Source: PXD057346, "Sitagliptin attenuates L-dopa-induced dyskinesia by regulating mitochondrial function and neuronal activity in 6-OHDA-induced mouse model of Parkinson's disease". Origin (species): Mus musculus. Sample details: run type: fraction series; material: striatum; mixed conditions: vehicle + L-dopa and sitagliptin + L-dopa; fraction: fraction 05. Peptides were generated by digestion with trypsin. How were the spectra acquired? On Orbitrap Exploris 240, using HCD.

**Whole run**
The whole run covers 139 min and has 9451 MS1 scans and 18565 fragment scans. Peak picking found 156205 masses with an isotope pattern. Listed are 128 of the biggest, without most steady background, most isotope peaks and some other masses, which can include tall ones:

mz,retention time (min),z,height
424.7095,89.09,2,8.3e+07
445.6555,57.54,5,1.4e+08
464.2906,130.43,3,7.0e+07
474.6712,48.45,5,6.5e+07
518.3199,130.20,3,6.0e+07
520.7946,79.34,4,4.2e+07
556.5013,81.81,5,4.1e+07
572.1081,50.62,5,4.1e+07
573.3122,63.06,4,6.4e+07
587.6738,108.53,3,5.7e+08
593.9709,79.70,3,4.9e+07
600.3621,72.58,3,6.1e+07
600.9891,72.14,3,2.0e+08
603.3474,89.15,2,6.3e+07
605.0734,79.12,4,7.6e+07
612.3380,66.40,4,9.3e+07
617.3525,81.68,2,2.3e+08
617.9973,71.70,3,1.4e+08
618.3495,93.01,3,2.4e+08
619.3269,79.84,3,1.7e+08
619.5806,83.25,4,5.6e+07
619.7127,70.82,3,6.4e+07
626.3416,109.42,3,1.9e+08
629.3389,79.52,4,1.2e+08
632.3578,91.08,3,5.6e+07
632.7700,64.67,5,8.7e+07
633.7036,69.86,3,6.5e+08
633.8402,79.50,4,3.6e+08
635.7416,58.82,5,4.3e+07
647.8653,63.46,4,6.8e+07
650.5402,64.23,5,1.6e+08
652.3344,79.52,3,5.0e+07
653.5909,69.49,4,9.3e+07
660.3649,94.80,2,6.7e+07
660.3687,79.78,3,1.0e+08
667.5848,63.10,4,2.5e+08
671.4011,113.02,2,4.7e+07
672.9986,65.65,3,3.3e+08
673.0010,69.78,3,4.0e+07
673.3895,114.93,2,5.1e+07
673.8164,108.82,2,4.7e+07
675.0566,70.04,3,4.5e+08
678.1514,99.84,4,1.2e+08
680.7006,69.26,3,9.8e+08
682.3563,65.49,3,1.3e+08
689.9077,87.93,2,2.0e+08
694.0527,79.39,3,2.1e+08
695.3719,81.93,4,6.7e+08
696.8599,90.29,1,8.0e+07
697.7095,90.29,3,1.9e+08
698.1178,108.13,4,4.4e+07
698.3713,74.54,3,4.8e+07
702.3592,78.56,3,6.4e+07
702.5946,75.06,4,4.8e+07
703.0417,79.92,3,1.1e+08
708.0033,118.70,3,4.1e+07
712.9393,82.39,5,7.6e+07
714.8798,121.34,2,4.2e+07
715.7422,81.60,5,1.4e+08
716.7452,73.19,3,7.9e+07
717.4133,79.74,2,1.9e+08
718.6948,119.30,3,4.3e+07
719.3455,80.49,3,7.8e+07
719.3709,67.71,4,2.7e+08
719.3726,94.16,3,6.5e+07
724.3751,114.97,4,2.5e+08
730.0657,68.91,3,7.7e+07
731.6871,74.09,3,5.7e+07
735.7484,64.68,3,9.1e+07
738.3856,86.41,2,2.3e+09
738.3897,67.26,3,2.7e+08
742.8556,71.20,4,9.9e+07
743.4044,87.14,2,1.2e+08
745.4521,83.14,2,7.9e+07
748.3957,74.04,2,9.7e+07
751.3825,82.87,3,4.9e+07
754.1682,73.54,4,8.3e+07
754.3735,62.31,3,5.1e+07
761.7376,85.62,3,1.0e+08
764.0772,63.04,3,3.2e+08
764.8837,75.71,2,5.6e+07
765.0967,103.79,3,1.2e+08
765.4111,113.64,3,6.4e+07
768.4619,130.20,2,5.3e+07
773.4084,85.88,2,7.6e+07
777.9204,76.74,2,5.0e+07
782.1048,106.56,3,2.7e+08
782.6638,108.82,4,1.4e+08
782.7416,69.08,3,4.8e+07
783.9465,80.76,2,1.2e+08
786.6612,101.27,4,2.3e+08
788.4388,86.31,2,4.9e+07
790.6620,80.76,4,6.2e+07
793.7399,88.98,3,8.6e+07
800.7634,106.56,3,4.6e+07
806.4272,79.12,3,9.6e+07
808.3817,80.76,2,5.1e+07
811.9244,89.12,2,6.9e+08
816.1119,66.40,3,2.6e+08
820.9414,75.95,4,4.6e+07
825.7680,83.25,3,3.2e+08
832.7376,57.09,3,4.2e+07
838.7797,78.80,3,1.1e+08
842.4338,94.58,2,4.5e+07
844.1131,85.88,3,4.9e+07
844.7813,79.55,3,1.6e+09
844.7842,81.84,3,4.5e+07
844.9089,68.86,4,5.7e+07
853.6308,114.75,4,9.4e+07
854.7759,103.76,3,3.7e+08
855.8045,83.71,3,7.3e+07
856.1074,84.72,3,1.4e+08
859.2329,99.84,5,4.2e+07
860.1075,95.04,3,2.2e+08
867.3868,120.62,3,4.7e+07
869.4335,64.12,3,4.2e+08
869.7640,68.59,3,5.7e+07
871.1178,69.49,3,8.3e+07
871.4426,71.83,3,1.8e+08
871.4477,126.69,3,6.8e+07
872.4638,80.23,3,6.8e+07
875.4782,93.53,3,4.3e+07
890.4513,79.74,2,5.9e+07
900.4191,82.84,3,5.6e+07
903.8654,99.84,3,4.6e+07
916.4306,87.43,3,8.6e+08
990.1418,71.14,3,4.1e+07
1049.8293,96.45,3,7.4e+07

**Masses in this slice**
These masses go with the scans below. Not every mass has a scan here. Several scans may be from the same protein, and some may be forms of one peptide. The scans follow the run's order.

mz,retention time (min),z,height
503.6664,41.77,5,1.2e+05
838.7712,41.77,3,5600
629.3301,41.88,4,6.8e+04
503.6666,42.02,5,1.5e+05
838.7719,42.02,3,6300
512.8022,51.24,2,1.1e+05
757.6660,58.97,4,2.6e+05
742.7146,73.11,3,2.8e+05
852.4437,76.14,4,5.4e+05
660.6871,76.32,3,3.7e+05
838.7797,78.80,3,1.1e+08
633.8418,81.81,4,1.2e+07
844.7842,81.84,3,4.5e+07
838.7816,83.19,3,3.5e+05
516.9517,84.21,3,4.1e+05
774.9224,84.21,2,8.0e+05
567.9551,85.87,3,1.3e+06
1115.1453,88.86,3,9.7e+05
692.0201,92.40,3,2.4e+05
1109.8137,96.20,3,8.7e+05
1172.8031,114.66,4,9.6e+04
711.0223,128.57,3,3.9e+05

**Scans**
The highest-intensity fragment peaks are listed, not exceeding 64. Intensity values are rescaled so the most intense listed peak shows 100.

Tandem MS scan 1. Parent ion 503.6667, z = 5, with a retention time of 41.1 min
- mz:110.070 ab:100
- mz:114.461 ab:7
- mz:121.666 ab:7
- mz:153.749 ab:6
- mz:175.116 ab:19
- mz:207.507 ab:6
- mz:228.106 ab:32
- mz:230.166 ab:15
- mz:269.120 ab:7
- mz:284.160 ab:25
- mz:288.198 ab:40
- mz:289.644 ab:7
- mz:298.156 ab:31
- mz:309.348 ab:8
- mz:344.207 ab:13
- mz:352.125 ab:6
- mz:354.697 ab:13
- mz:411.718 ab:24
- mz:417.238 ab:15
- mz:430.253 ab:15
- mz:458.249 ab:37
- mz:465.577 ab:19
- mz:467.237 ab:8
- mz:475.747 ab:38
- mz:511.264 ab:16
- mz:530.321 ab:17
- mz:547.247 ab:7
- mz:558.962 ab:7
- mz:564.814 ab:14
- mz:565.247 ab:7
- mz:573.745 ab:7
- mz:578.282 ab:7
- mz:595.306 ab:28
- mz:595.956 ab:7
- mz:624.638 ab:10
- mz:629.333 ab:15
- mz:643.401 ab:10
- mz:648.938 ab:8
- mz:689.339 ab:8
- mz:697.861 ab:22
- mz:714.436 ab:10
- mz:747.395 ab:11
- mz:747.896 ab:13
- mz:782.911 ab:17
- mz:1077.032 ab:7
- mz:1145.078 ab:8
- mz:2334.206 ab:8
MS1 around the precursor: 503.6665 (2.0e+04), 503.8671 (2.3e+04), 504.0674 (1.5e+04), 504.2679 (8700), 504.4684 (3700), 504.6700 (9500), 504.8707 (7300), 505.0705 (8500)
Candidates:
#1 (+229.16)-NNHLNQAVHEEREAIIELR (confidence 99%)
Protein: RalA-binding protein 1 (Ralbp1, Q62172)
Explained peaks:
ion	m/z
y1	175.116
y2	288.198
y3	417.238
y4	530.321
y5	643.401
y6	714.436
y9++	564.814
y11++	697.861
y11+++	465.577
y12++	747.395
y13++	782.911
b1	344.207
b2	458.249
b3	595.306
b3++	298.156
b4++	354.697
b5++	411.718
b6++	475.747
b7++	511.264
b14+++	624.638
b3-NH3	578.282
b3-NH3++	289.644
b6-NH3++	467.237
a2	430.253
prec++++	629.333
immonium H	110.070
cleaved tag	230.166
y12++ M+1	747.896

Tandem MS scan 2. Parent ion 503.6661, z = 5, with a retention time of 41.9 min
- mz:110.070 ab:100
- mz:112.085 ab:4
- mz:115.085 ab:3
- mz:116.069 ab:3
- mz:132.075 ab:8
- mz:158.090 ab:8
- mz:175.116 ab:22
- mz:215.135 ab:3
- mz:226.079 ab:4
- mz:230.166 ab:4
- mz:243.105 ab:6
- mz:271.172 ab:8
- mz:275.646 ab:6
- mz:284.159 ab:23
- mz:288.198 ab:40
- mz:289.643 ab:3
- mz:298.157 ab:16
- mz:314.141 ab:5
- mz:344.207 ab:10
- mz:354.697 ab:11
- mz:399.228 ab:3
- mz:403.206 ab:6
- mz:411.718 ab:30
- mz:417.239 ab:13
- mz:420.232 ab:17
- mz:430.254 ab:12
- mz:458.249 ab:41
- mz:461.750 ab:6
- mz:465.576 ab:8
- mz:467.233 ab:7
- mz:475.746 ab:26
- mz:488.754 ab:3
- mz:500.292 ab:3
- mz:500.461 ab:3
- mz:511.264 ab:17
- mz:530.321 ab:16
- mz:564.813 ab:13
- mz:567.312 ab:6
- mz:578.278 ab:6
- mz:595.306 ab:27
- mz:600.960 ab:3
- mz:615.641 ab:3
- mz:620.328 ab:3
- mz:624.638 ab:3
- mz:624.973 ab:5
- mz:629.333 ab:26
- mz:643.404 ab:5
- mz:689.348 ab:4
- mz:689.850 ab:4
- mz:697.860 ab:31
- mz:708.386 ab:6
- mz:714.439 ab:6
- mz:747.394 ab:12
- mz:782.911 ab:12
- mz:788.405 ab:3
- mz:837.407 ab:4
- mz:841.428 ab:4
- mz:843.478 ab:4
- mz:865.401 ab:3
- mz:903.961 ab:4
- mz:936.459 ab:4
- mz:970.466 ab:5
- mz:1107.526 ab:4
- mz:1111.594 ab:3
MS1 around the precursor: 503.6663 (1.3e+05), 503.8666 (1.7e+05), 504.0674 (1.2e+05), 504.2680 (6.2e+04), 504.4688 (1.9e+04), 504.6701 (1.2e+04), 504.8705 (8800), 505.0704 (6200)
Same precursor as scan 1. Recurring here: scan 1's y4, y5, y6, y9++, y11++, y11+++, y12++ and y13++.
Candidates:
#1 (+229.16)-NNHLNQAVHEEREAIIELR (confidence 99%)
Protein: RalA-binding protein 1 (Ralbp1, Q62172)
Explained peaks:
ion	m/z
y1	175.116
y2	288.198
y3	417.239
y4	530.321
y5	643.404
y6	714.439
y7	843.478
y8++	500.292
y9++	564.813
y11++	697.860
y11+++	465.576
y12++	747.394
y13++	782.911
y15++	903.961
b1	344.207
b2	458.249
b3	595.306
b3++	298.157
b4	708.386
b4++	354.697
b5++	411.718
b6++	475.746
b7++	511.264
b13+++	600.960
b14++	936.459
b14+++	624.638
y1-NH3	158.090
y2-NH3	271.172
y3-H2O	399.228
y9-NH3	1111.594
y11-NH3++	689.348
b3-NH3	578.278
b3-NH3++	289.643
b5-NH3++	403.206
b6-NH3++	467.233
a2	430.254
a3	567.312
prec++++	629.333
int(NQ)	243.105
int(NQA)	314.141
immonium H	110.070
immonium R-NH3	112.085
cleaved tag	230.166
b14+++ M+1	624.973
y11-NH3++ M+1	689.850

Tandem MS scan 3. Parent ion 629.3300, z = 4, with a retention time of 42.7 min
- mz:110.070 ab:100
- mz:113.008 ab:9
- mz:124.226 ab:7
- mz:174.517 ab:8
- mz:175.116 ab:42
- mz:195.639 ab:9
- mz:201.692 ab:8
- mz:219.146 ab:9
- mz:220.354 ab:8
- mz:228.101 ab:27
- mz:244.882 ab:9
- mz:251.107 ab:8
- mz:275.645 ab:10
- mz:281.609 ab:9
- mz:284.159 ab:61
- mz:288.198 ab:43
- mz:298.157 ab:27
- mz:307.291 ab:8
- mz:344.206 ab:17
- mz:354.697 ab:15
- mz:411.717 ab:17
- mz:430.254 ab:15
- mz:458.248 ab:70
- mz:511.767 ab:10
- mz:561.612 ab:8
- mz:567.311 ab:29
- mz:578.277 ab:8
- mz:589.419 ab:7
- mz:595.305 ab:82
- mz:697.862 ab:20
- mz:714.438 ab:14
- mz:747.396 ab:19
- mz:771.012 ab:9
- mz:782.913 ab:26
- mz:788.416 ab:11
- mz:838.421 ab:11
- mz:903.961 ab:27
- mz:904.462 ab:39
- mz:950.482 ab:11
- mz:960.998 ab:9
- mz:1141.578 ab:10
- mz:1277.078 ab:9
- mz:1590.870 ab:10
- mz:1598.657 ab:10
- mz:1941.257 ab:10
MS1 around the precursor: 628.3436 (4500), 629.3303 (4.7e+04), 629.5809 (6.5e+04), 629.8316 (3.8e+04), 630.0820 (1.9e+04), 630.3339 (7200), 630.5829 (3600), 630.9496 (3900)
Same neutral mass as scan 2, in a different charge state. Shared peaks include that scan's b5++, y1, y2, y6, y11++, y12++, y13++ and y15++.
Candidates:
#1 (+229.16)-NNHLNQAVHEEREAIIELR (confidence 99%)
Protein: RalA-binding protein 1 (Ralbp1, Q62172)
Explained peaks:
ion	m/z
y1	175.116
y2	288.198
y6	714.438
y11++	697.862
y12++	747.396
y13++	782.913
y15++	903.961
b1	344.206
b2	458.248
b3	595.305
b3++	298.157
b4++	354.697
b5++	411.717
b6	950.482
y14-NH3++	838.421
b3-NH3	578.277
a2	430.254
a3	567.311
immonium H	110.070
y15++ M+1	904.462

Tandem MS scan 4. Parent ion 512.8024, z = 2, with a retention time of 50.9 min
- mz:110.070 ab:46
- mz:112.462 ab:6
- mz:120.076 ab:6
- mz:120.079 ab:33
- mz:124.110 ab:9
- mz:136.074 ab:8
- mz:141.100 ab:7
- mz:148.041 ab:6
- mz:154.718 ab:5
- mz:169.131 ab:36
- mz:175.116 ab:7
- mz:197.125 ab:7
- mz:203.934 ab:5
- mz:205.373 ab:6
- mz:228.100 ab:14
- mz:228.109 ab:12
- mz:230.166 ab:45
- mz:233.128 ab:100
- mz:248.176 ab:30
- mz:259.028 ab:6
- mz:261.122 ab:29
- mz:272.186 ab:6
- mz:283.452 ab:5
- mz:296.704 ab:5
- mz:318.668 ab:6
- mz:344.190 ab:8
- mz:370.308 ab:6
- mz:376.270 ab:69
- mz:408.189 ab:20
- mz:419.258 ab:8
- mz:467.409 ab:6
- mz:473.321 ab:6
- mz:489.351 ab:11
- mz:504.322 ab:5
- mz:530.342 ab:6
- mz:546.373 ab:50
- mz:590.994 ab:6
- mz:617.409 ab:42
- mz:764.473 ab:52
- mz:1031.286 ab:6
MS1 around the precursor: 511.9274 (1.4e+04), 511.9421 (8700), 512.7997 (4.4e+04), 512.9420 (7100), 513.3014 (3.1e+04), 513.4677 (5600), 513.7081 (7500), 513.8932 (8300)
Candidates: unknown

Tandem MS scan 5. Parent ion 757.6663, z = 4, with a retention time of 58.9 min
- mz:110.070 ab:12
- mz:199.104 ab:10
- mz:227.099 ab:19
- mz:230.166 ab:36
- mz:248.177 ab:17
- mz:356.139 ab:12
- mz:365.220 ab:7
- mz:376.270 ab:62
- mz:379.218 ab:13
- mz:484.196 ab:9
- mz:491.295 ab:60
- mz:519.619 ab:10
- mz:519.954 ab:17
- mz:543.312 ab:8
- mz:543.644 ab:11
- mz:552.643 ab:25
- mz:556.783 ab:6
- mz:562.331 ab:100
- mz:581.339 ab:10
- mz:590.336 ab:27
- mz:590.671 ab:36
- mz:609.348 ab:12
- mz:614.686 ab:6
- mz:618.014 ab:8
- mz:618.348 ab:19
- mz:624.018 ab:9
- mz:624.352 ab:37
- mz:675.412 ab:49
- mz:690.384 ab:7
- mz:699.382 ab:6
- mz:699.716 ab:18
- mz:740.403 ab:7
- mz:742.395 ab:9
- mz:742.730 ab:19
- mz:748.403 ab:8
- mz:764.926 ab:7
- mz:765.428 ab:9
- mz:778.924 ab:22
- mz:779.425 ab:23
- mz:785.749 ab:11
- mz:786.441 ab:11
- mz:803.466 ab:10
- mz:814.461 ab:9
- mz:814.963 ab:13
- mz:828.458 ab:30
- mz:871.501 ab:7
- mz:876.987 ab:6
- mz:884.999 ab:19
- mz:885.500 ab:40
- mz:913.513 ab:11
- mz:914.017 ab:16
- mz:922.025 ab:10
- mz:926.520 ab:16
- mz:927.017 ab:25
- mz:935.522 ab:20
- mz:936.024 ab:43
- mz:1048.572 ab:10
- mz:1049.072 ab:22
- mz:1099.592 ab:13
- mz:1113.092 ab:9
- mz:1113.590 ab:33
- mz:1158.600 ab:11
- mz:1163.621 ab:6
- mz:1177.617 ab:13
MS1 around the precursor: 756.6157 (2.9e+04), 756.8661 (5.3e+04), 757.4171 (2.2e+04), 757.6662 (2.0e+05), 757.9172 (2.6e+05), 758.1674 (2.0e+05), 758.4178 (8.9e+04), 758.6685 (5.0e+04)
Candidates:
#1 (+229.16)-RLEEPEESK(+229.16)VLTPEEQLADK(+229.16) (confidence 99%)
Protein: Eukaryotic translation initiation factor 3 subunit J-A (Eif3j1, Q3UGC7) (or a close relative)
Explained peaks:
ion	m/z
y1	376.270
y2	491.295
y3	562.331
y4	675.412
y5	803.466
y8	1158.600
b4++	379.218
b7++	556.783
b9++	778.924
b9+++	519.619
b10++	828.458
b10+++	552.643
b11++	884.999
b11+++	590.336
b12++	935.522
b12+++	624.018
b14++	1048.572
b14+++	699.382
b15++	1113.092
b15+++	742.395
y5-NH3	786.441
b4-NH3	740.403
b12-H2O++	926.520
b12-NH3++	927.017
int(TP)	199.104
int(EP)	227.099
int(EEP)	356.139
int(PEEQ)	484.196
cleaved tag	230.166
b9+++ M+1	519.954
b11+++ M+1	590.671
b15+++ M+1	742.730
b9++ M+1	779.425
b12++ M+1	936.024
b14++ M+1	1049.072

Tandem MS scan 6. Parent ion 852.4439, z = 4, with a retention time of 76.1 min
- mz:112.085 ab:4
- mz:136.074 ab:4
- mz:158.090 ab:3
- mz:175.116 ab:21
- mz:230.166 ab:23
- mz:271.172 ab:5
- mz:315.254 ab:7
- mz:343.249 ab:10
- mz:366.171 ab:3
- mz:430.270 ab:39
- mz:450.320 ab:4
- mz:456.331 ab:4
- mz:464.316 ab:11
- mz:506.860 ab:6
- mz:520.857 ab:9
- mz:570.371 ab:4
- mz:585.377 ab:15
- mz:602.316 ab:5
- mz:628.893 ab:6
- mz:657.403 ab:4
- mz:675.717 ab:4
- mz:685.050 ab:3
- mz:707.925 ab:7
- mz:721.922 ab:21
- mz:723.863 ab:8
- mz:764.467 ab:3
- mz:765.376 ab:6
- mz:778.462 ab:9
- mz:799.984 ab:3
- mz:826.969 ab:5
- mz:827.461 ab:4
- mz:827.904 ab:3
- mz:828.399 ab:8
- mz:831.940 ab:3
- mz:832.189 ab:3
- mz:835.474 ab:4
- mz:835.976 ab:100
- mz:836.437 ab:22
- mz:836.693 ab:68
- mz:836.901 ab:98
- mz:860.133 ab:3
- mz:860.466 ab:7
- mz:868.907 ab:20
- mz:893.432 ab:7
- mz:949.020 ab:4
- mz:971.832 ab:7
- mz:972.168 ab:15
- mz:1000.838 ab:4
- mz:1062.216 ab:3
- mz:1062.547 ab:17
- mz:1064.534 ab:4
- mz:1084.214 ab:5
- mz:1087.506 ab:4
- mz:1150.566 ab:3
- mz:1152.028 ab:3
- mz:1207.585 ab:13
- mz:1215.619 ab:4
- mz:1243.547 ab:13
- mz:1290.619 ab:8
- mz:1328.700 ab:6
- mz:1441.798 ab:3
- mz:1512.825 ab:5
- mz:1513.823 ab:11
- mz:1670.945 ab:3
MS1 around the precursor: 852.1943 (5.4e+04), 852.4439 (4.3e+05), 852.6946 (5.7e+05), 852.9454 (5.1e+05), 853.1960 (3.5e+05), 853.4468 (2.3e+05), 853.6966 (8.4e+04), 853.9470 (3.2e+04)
Candidates:
#1 (+229.16)-ILNK(+229.16)IESGELDPERM(+15.99)GSGIQYGDAALR (confidence 99%)
Protein: Ras-related protein Rab-4A (Rab4a, P56371)
Explained peaks:
ion	m/z
y1	175.116
y4	430.270
y6	602.316
y7	765.376
y8	893.432
y11	1150.566
y12	1207.585
y16++	868.907
b1	343.249
b2	456.331
b3	570.371
b4++	464.316
b5++	520.857
b6++	585.377
b7++	628.893
b8++	657.403
b9++	721.922
b10++	778.462
b11	1670.945
b11++	835.976
b13++	949.020
b14+++	685.050
y1-NH3	158.090
y2-NH3	271.172
y13-CH4SO	1290.619
b11-H2O++	826.969
b11-NH3++	827.461
a1	315.254
prec-CH4SO++++	836.437
immonium R-NH3	112.085
immonium Y	136.074
cleaved tag	230.166
prec-CH4SO++++ M+1	836.693

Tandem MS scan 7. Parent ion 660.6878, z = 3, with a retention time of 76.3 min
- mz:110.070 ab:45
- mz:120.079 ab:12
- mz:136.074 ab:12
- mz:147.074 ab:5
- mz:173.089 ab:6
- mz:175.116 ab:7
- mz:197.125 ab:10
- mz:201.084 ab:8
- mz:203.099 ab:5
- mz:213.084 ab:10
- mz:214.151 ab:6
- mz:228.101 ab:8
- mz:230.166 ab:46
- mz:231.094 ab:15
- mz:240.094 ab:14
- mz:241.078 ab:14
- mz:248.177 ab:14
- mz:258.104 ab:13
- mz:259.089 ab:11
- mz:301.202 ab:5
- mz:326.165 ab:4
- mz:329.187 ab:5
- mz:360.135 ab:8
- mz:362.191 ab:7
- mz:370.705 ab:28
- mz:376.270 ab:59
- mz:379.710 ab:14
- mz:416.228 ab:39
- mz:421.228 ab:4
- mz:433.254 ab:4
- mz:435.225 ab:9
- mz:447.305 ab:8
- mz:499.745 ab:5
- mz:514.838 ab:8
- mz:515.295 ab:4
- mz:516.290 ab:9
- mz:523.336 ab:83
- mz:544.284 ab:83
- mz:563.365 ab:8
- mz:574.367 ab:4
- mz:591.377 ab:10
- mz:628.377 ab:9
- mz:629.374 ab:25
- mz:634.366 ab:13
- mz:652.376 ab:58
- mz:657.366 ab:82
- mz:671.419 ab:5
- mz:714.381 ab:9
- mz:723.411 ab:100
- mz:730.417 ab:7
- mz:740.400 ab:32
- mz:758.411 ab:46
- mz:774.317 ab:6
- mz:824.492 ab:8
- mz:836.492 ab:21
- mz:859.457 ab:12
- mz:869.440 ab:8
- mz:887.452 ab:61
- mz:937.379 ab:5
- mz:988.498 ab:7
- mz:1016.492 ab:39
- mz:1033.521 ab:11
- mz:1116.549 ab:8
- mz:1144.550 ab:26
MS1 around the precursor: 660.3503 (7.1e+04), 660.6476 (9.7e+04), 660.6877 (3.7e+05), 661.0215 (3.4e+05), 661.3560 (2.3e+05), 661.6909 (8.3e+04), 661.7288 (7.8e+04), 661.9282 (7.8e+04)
Candidates:
#1 (+229.16)-ADQLTEEQIAEFK(+229.16) (confidence 99%)
Protein: Calmodulin-1 (Calm1, P0DP26) (or a close relative)
Explained peaks:
ion	m/z
y1	376.270
y2	523.336
y3	652.376
y4	723.411
y5	836.492
b1	301.202
b2	416.228
b3	544.284
b4	657.366
b5	758.411
b6	887.452
b7	1016.492
b8	1144.550
y3-H2O	634.366
b5-H2O	740.400
b6-H2O	869.440
a3	516.290
a4	629.374
a5	730.417
a6	859.457
a7	988.498
a8	1116.549
int(AE-CO)	173.089
int(AE)	201.084
int(TE-CO)	203.099
int(TE-H2O)	213.084
int(TE)	231.094
int(EQ-H2O)	240.094
int(EE-H2O)	241.078
int(EQ)	258.104
int(EE)	259.089
int(TEE)	360.135
immonium F	120.079
cleaved tag	230.166

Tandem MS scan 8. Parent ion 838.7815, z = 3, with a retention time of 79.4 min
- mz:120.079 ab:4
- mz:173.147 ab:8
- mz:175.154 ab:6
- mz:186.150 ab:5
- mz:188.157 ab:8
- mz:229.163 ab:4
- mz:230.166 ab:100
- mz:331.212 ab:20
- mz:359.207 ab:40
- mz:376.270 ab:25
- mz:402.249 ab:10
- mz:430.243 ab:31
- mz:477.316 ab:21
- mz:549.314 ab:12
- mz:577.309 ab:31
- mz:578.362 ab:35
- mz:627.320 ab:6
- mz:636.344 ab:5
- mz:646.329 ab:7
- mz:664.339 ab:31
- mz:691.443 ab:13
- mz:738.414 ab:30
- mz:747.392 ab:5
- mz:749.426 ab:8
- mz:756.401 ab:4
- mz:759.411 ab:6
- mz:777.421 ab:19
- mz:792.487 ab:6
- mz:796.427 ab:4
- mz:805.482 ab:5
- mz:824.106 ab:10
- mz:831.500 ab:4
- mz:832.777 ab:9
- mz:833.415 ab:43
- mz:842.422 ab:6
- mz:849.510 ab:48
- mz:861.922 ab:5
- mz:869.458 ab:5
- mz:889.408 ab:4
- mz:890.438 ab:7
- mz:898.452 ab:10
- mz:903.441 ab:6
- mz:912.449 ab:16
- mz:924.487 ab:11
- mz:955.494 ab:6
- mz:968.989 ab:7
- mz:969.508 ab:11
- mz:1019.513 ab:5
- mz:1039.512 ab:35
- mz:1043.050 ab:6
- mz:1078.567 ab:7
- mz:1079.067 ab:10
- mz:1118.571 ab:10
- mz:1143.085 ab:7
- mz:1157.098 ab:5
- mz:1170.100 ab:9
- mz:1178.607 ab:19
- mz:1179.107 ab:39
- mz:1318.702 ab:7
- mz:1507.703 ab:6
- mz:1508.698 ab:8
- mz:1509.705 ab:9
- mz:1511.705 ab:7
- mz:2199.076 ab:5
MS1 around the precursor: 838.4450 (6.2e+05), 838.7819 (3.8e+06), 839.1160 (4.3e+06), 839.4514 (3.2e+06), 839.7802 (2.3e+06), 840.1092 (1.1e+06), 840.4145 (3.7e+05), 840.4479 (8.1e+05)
Candidates:
#1 (+229.16)-EAFSLFDK(+229.16)D(-18.01)GDGTITTK(+229.16) (confidence 55%)
#2 (+229.16)-EAFSLFDK(+229.16)DGD(-18.01)GTITTK(+229.16) (confidence 35%)
Too few site-determining ions to place the modification firmly.
Protein: Calmodulin-1 (Calm1, P0DP26)
Explained peaks for the first candidate:
ion	m/z
y1	376.270
y2	477.316
y3	578.362
y4	691.443
y5	792.487
y6	849.510
y9	1118.571
y10++	738.414
y12++	869.458
y14++	969.508
y15++	1043.050
y16++	1078.567
b1	359.207
b2	430.243
b3	577.309
b4	664.339
b5	777.421
b6	924.487
b7	1039.512
b9++	747.392
b11++	833.415
b12++	861.922
b13++	912.449
b14++	968.989
b15++	1019.513
y6-H2O	831.500
b4-H2O	646.329
b5-H2O	759.411
b13-H2O++	903.441
a1	331.212
a2	402.249
a3	549.314
a4	636.344
a5	749.426
prec-H2O+++	832.777
int(DK(+229.16)D(-18.01)G)	627.320
immonium F	120.079
cleaved tag	230.166
y16++ M+1	1079.067

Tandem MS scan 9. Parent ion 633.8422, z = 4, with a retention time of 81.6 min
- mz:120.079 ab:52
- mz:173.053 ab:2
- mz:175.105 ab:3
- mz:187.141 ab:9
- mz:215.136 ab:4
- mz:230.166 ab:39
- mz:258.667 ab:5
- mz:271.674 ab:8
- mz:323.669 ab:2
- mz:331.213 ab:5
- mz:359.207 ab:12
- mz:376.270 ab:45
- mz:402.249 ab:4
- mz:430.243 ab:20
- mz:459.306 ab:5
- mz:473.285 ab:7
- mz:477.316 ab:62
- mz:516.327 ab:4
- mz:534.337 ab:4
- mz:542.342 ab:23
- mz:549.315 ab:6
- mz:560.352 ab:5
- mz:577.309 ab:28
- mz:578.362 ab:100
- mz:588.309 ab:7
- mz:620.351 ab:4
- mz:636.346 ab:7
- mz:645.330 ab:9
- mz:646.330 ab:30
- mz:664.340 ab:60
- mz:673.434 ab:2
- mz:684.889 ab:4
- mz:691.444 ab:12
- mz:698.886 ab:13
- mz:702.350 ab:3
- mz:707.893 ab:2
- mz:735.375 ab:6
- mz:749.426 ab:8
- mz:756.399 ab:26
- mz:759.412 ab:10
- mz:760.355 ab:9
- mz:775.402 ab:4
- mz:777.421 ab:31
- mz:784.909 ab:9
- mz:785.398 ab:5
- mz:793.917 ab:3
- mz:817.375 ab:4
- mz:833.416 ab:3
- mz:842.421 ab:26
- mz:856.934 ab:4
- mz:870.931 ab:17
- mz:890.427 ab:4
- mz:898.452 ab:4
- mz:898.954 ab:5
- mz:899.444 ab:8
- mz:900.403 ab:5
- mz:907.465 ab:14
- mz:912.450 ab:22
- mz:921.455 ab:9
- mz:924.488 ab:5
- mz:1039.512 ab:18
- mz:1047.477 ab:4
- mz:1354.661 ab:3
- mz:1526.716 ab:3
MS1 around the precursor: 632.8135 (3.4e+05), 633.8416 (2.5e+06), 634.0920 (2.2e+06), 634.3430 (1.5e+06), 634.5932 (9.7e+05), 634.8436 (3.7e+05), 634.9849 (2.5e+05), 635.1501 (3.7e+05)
Candidates:
#1 (+229.16)-EAFSLFDK(+229.16)DGDGTITTK(+229.16) (confidence 99%)
Protein: Calmodulin-1 (Calm1, P0DP26)
Explained peaks:
ion	m/z
y1	376.270
y2	477.316
y3	578.362
y4	691.444
b1	359.207
b2	430.243
b3	577.309
b4	664.340
b5	777.421
b6	924.488
b7	1039.512
b8++	698.886
b9++	756.399
b10++	784.909
b11++	842.421
b12++	870.931
b13++	921.455
y2-H2O	459.306
y3-H2O	560.352
y4-H2O	673.434
b4-H2O	646.330
b5-H2O	759.412
b11-H2O++	833.416
b13-H2O++	912.450
a1	331.213
a2	402.249
a3	549.315
a4	636.346
a5	749.426
int(DG)	173.053
int(TI-CO)	187.141
int(TI)	215.136
int(DK(+229.16))	473.285
int(DK(+229.16)D)	588.309
int(FDK(+229.16))	620.351
int(DK(+229.16)DG)	645.330
int(FDK(+229.16)D)	735.375
immonium F	120.079
cleaved tag	230.166

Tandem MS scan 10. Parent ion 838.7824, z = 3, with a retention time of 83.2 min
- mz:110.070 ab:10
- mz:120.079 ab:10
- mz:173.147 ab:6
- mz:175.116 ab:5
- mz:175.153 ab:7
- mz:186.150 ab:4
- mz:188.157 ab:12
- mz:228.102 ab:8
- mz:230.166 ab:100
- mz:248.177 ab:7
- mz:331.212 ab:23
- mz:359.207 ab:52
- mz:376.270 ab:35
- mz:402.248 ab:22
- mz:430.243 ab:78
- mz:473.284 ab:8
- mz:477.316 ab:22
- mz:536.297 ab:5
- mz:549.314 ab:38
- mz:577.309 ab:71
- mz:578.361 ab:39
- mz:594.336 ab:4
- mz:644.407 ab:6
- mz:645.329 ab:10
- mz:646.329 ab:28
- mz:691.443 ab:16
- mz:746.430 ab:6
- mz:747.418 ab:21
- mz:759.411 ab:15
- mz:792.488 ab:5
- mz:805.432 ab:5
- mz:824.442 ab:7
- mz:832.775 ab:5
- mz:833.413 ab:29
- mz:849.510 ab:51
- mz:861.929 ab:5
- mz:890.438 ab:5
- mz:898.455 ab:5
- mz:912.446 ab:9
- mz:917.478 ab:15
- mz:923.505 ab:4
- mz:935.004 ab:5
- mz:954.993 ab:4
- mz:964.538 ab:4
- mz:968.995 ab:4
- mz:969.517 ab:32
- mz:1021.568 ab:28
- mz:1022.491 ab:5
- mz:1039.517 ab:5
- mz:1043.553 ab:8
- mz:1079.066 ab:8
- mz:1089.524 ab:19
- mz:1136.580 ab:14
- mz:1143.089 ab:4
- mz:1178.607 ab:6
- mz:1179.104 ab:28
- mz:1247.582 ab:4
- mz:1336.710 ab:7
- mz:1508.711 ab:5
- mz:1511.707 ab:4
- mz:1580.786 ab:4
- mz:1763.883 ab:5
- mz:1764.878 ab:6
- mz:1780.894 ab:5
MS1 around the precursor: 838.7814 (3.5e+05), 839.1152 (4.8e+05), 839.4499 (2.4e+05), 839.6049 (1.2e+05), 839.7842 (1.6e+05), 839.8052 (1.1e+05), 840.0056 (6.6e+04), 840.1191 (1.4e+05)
Compared with scan 9, this peptide measures about 18.01 Da lighter. Recurring here: scan 9's b1, b2, b3, y1, y2, y3 and y4. Moved by the same mass, divided by the ion's charge: that scan's b4 to 646.329, b5 to 759.411, b11++ to 833.413, b12++ to 861.929, b13++ to 912.446.
Candidates:
#1 (+229.16)-EAFS(-18.01)LFDK(+229.16)DGDGTITTK(+229.16) (confidence 80%)
#2 (+229.16)-EAFSLFD(-18.01)K(+229.16)DGDGTITTK(+229.16) (confidence 5%)
Too few site-determining ions to place the modification firmly.
Protein: Calmodulin-1 (Calm1, P0DP26)
Explained peaks for the first candidate:
ion	m/z
y1	376.270
y2	477.316
y3	578.361
y4	691.443
y5	792.488
y6	849.510
y7	964.538
y9	1136.580
y10++	747.418
y13++	935.004
y14++	969.517
b1	359.207
b2	430.243
b3	577.309
b4	646.329
b5	759.411
b11++	833.413
b12++	861.929
b13++	912.446
b14++	968.995
a1	331.212
a2	402.248
a3	549.314
prec-H2O+++	832.775
int(DK(+229.16))	473.284
int(DK(+229.16)DG)	645.329
immonium F	120.079
cleaved tag	230.166

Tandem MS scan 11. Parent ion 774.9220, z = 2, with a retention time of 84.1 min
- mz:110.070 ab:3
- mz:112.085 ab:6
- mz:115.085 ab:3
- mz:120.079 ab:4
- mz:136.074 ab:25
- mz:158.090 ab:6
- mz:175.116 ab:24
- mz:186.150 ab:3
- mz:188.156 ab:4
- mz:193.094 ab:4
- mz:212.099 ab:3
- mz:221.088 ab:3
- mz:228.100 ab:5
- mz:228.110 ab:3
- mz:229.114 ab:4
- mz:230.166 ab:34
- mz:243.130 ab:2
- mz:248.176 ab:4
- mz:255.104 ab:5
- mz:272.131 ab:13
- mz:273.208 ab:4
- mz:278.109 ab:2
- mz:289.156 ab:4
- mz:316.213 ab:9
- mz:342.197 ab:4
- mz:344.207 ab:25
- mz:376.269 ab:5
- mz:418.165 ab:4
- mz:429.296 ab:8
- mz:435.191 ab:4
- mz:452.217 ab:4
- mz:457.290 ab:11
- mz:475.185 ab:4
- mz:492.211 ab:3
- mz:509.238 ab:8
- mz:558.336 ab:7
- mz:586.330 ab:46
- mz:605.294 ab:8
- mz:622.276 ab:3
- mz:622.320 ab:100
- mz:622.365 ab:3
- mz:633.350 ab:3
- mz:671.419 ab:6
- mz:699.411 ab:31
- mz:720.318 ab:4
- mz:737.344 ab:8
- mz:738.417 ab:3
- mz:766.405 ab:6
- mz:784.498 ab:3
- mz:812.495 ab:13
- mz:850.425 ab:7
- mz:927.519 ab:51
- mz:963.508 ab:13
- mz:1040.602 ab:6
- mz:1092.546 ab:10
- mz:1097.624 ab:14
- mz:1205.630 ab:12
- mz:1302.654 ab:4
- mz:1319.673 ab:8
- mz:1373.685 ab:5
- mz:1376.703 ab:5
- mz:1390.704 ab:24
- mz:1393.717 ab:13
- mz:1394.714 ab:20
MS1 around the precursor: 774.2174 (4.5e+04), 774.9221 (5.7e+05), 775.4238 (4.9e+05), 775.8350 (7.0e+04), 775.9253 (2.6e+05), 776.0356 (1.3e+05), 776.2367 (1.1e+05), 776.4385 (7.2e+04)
Candidates:
#1 (+229.16)-NLELLDLGYNR (confidence 99%)
Protein: Leucine-rich repeat transmembrane neuronal protein 3 (Lrrtm3, Q8BZ81)
Explained peaks:
ion	m/z
y1	175.116
y2	289.156
y3	452.217
y4	509.238
y5	622.320
y6	737.344
y7	850.425
y8	963.508
y9	1092.546
y10	1205.630
b1	344.207
b2	457.290
b3	586.330
b4	699.411
b5	812.495
b6	927.519
b7	1040.602
b8	1097.624
y1-NH3	158.090
y2-NH3	272.131
y3-NH3	435.191
y4-NH3	492.211
y5-NH3	605.294
y6-NH3	720.318
a1	316.213
a2	429.296
a3	558.336
a4	671.419
a5	784.498
prec-NH3++	766.405
int(GY-CO)	193.094
int(GY)	221.088
int(LD)	229.114
int(LE)	243.130
int(YN)	278.109
int(LLD)	342.197
immonium R-NH3	112.085
immonium Y	136.074
cleaved tag	230.166

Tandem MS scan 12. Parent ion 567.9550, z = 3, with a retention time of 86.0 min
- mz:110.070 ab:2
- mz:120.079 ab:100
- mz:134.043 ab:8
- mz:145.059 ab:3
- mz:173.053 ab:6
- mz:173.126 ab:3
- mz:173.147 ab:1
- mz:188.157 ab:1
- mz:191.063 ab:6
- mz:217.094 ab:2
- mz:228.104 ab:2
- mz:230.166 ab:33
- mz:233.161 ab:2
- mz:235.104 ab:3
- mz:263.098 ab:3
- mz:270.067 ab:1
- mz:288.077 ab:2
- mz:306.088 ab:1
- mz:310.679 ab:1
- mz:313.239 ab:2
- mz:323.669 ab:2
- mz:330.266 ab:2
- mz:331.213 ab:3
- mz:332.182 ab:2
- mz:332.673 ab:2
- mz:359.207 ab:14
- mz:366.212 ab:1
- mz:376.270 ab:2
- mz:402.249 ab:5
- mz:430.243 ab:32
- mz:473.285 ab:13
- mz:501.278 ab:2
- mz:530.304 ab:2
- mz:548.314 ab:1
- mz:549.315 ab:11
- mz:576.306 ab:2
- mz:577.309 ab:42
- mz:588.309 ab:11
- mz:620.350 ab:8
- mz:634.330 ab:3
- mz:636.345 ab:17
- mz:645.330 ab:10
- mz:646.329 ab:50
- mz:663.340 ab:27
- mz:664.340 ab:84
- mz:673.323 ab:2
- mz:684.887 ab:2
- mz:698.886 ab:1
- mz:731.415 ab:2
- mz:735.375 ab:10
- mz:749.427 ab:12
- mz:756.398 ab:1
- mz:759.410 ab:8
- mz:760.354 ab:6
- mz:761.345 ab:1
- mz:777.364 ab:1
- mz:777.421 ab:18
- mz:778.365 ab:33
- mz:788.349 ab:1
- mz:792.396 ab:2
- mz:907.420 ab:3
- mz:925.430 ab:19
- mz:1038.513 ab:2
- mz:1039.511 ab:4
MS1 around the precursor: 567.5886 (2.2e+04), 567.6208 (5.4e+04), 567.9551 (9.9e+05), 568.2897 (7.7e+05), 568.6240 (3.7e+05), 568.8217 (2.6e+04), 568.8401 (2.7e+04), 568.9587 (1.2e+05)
Against scan 9, the neutral mass is about 830.50 Da lighter. Recurring here: scan 9's b1, b2, b3, b4, b5, b7, b8++ and b9++.
Candidates:
#1 (+229.16)-EAFSLFDK(+229.16)DGD (confidence 99%)
Protein: Calmodulin-1 (Calm1, P0DP26) (or a close relative)
Explained peaks:
ion	m/z
y1	134.043
y2	191.063
y3	306.088
y4	663.340
y5	778.365
y6	925.430
y7	1038.513
b1	359.207
b2	430.243
b3	577.309
b4	664.340
b5	777.421
b7	1039.511
b8++	698.886
b9++	756.398
y2-H2O	173.053
y3-H2O	288.077
y4-H2O	645.330
y5-H2O	760.354
y5-NH3	761.345
y6-H2O	907.420
b4-H2O	646.329
b5-H2O	759.410
a1	331.213
a2	402.249
a3	549.315
a4	636.345
a5	749.427
int(FS-H2O)	217.094
int(FS)	235.104
int(FD)	263.098
int(DK(+229.16))	473.285
int(K(+229.16)DG)	530.304
int(DK(+229.16)D)	588.309
int(FDK(+229.16))	620.350
int(FDK(+229.16)D)	735.375
immonium F	120.079
cleaved tag	230.166

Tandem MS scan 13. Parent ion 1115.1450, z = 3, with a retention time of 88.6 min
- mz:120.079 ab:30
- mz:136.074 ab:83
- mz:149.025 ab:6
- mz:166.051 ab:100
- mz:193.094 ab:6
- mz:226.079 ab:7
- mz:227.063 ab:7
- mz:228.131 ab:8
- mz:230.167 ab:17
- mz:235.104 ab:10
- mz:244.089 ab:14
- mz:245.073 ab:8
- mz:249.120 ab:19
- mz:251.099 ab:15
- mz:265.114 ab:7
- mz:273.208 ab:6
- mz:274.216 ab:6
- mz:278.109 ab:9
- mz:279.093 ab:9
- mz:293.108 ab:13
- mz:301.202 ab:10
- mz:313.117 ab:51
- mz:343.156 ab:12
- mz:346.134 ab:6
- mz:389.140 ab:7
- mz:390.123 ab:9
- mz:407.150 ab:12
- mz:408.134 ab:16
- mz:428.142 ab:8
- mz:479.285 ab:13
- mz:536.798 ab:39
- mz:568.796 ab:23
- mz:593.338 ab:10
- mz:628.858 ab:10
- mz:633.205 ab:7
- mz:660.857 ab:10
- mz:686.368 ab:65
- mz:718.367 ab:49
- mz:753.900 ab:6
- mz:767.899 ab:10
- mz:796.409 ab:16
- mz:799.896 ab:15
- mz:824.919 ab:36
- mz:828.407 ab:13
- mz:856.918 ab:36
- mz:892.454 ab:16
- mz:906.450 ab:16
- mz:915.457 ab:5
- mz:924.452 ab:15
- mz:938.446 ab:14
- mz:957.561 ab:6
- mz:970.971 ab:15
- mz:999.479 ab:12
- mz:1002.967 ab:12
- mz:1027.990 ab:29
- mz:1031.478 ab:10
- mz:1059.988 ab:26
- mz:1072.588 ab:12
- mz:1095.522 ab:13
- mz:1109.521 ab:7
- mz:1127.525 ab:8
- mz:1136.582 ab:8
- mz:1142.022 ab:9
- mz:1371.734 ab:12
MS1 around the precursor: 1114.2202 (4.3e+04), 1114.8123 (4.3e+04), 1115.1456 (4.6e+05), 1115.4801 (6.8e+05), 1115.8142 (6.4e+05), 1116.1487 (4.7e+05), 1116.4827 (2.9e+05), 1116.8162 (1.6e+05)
Candidates:
#1 (+229.16)-ATM(+15.99)K(+229.16)DDLADYGGYEGGYVQDYEDFM(+15.99) (confidence 99%)
Protein: Eukaryotic translation initiation factor 3 subunit J-A (Eif3j1, Q3UGC7) (or a close relative)
Explained peaks:
ion	m/z
y1	166.051
y2	313.117
y3	428.142
b1	301.202
b6	1136.582
b6++	568.796
b8++	660.857
b9++	718.367
b10++	799.896
b11++	828.407
b12++	856.918
b13++	938.446
b14++	1002.967
b15++	1031.478
b16++	1059.988
y2-CH4SO	249.120
b5-CH4SO	957.561
b6-CH4SO	1072.588
b9-CH4SO	1371.734
a1	273.208
int(ED-H2O)	227.063
int(VQ)	228.131
int(QD)	244.089
int(ED)	245.073
int(DY-CO)	251.099
int(YE-CO)	265.114
int(YGG)	278.109
int(DY)	279.093
int(YE)	293.108
int(VQD)	343.156
int(DYE-H2O)	390.123
int(QDY)	407.150
int(DYE)	408.134
immonium F	120.079
immonium Y	136.074
cleaved tag	230.167

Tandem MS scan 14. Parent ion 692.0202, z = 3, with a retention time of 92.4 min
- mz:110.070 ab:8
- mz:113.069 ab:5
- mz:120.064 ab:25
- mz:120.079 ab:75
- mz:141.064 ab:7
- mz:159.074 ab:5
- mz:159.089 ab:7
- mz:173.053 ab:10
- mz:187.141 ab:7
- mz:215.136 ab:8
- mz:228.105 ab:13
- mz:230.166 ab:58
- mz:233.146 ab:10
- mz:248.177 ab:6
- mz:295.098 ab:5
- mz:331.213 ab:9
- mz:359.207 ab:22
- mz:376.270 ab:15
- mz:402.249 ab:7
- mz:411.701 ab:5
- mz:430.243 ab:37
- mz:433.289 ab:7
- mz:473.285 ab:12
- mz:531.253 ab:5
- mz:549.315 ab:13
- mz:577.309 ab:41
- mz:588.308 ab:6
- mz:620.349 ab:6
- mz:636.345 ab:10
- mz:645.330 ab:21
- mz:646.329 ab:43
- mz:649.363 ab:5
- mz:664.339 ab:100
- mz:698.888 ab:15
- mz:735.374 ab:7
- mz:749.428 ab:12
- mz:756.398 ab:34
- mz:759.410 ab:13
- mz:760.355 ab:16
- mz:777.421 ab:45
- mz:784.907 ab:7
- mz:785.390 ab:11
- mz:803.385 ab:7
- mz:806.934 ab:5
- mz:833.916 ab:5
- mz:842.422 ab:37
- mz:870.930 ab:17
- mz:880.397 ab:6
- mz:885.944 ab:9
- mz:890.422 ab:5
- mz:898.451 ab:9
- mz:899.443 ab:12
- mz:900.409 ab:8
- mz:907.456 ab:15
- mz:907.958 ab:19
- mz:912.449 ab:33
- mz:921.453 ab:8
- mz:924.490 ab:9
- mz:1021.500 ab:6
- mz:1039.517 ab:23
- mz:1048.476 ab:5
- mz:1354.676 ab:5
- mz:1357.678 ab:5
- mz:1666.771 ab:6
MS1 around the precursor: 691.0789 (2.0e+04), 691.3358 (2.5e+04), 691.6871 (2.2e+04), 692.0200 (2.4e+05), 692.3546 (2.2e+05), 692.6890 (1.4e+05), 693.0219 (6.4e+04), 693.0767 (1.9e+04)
Relative to scan 12, the neutral mass is about 372.20 Da heavier. Recurring here: that scan's b1, b2, b3, b4, b5, b7, b8++ and b9++.
Candidates:
#1 (+229.16)-EAFSLFDK(+229.16)DGDGTIT (confidence 99%)
Protein: Calmodulin-1 (Calm1, P0DP26)
Explained peaks:
ion	m/z
y1	120.064
y2	233.146
b1	359.207
b2	430.243
b3	577.309
b4	664.339
b5	777.421
b6	924.490
b7	1039.517
b8++	698.888
b9++	756.398
b10++	784.907
b11++	842.422
b12++	870.930
b13++	921.453
y2-H2O	215.136
b4-H2O	646.329
b5-H2O	759.410
b7-H2O	1021.500
b11-NH3++	833.916
b13-H2O++	912.449
a1	331.213
a2	402.249
a3	549.315
a4	636.345
a5	749.428
int(GT-H2O)	141.064
int(GT)	159.074
int(DG)	173.053
int(DK(+229.16))	473.285
int(DK(+229.16)D)	588.308
int(FDK(+229.16))	620.349
int(DK(+229.16)DG)	645.330
int(FDK(+229.16)D)	735.374
immonium F	120.079
cleaved tag	230.166

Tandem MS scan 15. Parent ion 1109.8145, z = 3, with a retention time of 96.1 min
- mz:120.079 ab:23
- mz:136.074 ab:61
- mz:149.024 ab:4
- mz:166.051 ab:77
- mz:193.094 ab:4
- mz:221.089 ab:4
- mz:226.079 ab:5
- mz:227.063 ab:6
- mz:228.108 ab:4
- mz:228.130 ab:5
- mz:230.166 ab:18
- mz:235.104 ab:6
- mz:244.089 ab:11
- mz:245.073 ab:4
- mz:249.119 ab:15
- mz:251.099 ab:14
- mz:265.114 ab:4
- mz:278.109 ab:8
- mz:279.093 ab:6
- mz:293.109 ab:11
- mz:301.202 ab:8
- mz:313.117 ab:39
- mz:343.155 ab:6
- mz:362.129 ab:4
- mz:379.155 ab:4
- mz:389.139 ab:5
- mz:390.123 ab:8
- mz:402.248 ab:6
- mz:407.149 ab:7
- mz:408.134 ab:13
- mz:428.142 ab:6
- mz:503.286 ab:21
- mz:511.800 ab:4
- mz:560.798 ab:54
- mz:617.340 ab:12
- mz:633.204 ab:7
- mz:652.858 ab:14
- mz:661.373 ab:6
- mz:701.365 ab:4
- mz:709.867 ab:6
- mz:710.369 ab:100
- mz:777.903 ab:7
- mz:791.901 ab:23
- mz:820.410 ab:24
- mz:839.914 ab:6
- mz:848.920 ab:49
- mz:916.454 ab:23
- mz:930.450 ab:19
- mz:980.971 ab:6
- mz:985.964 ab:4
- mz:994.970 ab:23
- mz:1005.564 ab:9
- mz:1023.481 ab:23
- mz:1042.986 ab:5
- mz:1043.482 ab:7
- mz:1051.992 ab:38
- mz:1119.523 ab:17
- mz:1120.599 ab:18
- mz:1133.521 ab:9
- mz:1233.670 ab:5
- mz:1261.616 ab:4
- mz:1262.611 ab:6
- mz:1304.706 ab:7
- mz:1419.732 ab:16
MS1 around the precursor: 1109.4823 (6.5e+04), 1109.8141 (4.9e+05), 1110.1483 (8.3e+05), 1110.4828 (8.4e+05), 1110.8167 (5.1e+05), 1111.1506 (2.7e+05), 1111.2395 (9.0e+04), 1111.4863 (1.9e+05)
Against scan 13, this peptide measures about 15.99 Da lighter. Shared peaks include that scan's b1, y1, y2 and y3. Moved by the same mass, divided by the ion's charge: that scan's b6 to 1120.599, b6++ to 560.798, b8++ to 652.858, b9++ to 710.369, b10++ to 791.901.
Candidates:
#1 (+229.16)-ATMK(+229.16)DDLADYGGYEGGYVQDYEDFM(+15.99) (confidence 99%)
Protein: Eukaryotic translation initiation factor 3 subunit J-A (Eif3j1, Q3UGC7) (or a close relative)
Explained peaks:
ion	m/z
y1	166.051
y2	313.117
y3	428.142
b1	301.202
b2	402.248
b5	1005.564
b5++	503.286
b6	1120.599
b6++	560.798
b7	1233.670
b7++	617.340
b8	1304.706
b8++	652.858
b9	1419.732
b9++	710.369
b10++	791.901
b11++	820.410
b12++	848.920
b13++	930.450
b14++	994.970
b15++	1023.481
b16++	1051.992
b17++	1133.521
y2-CH4SO	249.119
b9-H2O++	701.365
b12-H2O++	839.914
b14-H2O++	985.964
b16-H2O++	1042.986
b16-NH3++	1043.482
int(YG-CO)	193.094
int(YG)	221.089
int(ED-H2O)	227.063
int(VQ)	228.130
int(QD)	244.089
int(ED)	245.073
int(DY-CO)	251.099
int(YE-CO)	265.114
int(YGG)	278.109
int(DY)	279.093
int(YE)	293.109
int(VQD)	343.155
int(DYE-H2O)	390.123
int(QDY)	407.149
int(DYE)	408.134
immonium F	120.079
immonium Y	136.074
cleaved tag	230.166

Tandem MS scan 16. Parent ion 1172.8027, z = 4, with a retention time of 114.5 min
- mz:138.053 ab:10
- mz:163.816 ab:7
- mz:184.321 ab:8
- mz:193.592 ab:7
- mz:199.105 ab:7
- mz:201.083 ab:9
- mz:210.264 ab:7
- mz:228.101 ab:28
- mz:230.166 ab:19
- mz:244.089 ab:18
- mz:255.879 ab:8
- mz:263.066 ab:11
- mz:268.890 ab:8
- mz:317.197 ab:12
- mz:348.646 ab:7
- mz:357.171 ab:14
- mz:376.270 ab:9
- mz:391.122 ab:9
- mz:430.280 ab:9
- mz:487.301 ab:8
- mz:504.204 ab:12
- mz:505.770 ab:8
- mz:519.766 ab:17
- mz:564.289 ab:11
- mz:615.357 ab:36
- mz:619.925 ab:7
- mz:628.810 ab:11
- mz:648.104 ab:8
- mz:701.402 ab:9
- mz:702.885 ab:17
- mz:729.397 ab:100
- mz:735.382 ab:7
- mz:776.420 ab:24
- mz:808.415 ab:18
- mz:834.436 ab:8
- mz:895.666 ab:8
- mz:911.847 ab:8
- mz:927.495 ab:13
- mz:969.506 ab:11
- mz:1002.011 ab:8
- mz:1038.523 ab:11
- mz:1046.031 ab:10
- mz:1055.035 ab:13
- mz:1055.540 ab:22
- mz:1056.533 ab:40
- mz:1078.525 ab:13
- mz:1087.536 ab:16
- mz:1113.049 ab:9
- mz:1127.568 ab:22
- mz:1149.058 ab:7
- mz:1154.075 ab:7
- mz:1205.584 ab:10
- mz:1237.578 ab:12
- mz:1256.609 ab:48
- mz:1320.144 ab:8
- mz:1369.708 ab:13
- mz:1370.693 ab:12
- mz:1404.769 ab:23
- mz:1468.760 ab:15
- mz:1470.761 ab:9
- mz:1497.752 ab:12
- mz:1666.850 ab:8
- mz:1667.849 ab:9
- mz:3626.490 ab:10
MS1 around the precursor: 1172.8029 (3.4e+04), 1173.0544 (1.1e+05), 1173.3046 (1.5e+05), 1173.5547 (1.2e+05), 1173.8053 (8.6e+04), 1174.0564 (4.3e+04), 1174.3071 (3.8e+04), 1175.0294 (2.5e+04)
Candidates:
#1 (+229.16)-SLGQNPTEAELQDM(+15.99)INEVDADGNGTIDFPEFLTMM(+15.99)ARK(+229.16) (confidence 45%)
#2 (+229.16)-SLGQNPTEAELQDM(+15.99)INEVDADGNGTIDFPEFLTM(+15.99)MARK(+229.16) (confidence 45%)
Too few site-determining ions to place the modification firmly.
Protein: Calmodulin-1 (Calm1, P0DP26)
Explained peaks for the first candidate:
ion	m/z
y1	376.270
y10	1468.760
y11++	808.415
y20++	1237.578
b1	317.197
b2	430.280
b3	487.301
b4	615.357
b5	729.397
b7	927.495
b8	1056.533
b9	1127.568
b10	1256.609
b11	1369.708
b12	1497.752
y10-CH4SO	1404.769
y11-CH4SO++	776.420
y12-CH4SO	1666.850
y17-NH3++	1078.525
y20-CH4SO++	1205.584
b8-H2O	1038.523
a5	701.402
int(PT)	199.105
int(EA)	201.083
int(QD)	244.089
int(DM(+15.99))	263.066
int(LQD)	357.171
int(QDM(+15.99))	391.122
int(LQDM(+15.99))	504.204
cleaved tag	230.166
y12-CH4SO M+1	1667.849

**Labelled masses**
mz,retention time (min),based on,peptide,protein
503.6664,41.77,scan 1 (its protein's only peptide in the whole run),(+229.16)-NNHLNQAVHEEREAIIELR,Ralbp1 (rests on one peptide)
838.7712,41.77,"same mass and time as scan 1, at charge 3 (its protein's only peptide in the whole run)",(+229.16)-NNHLNQAVHEEREAIIELR,Ralbp1 (rests on one peptide)
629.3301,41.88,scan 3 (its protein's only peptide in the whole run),(+229.16)-NNHLNQAVHEEREAIIELR,Ralbp1 (rests on one peptide)
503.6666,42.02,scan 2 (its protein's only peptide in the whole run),(+229.16)-NNHLNQAVHEEREAIIELR,Ralbp1 (rests on one peptide)
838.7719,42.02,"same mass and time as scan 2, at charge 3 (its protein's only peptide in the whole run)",(+229.16)-NNHLNQAVHEEREAIIELR,Ralbp1 (rests on one peptide)
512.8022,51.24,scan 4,not assigned,-
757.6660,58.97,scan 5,(+229.16)-RLEEPEESK(+229.16)VLTPEEQLADK(+229.16),Eif3j1 (or a close relative)
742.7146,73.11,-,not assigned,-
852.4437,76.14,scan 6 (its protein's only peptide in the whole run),(+229.16)-ILNK(+229.16)IESGELDPERM(+15.99)GSGIQYGDAALR,Rab4a (rests on one peptide)
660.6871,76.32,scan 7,(+229.16)-ADQLTEEQIAEFK(+229.16),Calm1 (or a close relative)
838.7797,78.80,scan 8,(+229.16)-EAFSLFDK(+229.16)D(-18.01)GDGTITTK(+229.16) (site uncertain),Calm1
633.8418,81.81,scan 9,(+229.16)-EAFSLFDK(+229.16)DGDGTITTK(+229.16),Calm1
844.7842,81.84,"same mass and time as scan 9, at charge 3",(+229.16)-EAFSLFDK(+229.16)DGDGTITTK(+229.16),Calm1
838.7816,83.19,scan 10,(+229.16)-EAFS(-18.01)LFDK(+229.16)DGDGTITTK(+229.16) (site uncertain),Calm1
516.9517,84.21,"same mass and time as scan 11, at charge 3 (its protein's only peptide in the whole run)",(+229.16)-NLELLDLGYNR,Lrrtm3 (rests on one peptide)
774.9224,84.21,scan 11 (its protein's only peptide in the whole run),(+229.16)-NLELLDLGYNR,Lrrtm3 (rests on one peptide)
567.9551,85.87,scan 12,(+229.16)-EAFSLFDK(+229.16)DGD,Calm1 (or a close relative)
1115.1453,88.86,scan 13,(+229.16)-ATM(+15.99)K(+229.16)DDLADYGGYEGGYVQDYEDFM(+15.99),Eif3j1 (or a close relative)
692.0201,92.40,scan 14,(+229.16)-EAFSLFDK(+229.16)DGDGTIT,Calm1
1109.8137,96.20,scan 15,(+229.16)-ATMK(+229.16)DDLADYGGYEGGYVQDYEDFM(+15.99),Eif3j1 (or a close relative)
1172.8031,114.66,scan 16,(+229.16)-SLGQNPTEAELQDM(+15.99)INEVDADGNGTIDFPEFLTMM(+15.99)ARK(+229.16) (site uncertain),Calm1
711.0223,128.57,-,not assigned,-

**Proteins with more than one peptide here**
- Scans 5, 13 and 15: 2 peptides of Eukaryotic translation initiation factor 3 subunit J-A (Eif3j1, Q3UGC7). These scans cover residues 101-120 and 237-261 of its 261 residues. Each could also come from a close relative.
- Scans 7, 8, 9, 10, 12, 14 and 16: 5 peptides of Calmodulin-1 (Calm1, P0DP26). These scans cover residues 2-31 and 39-76 of its 149 residues. 2 of the peptides could also come from a close relative.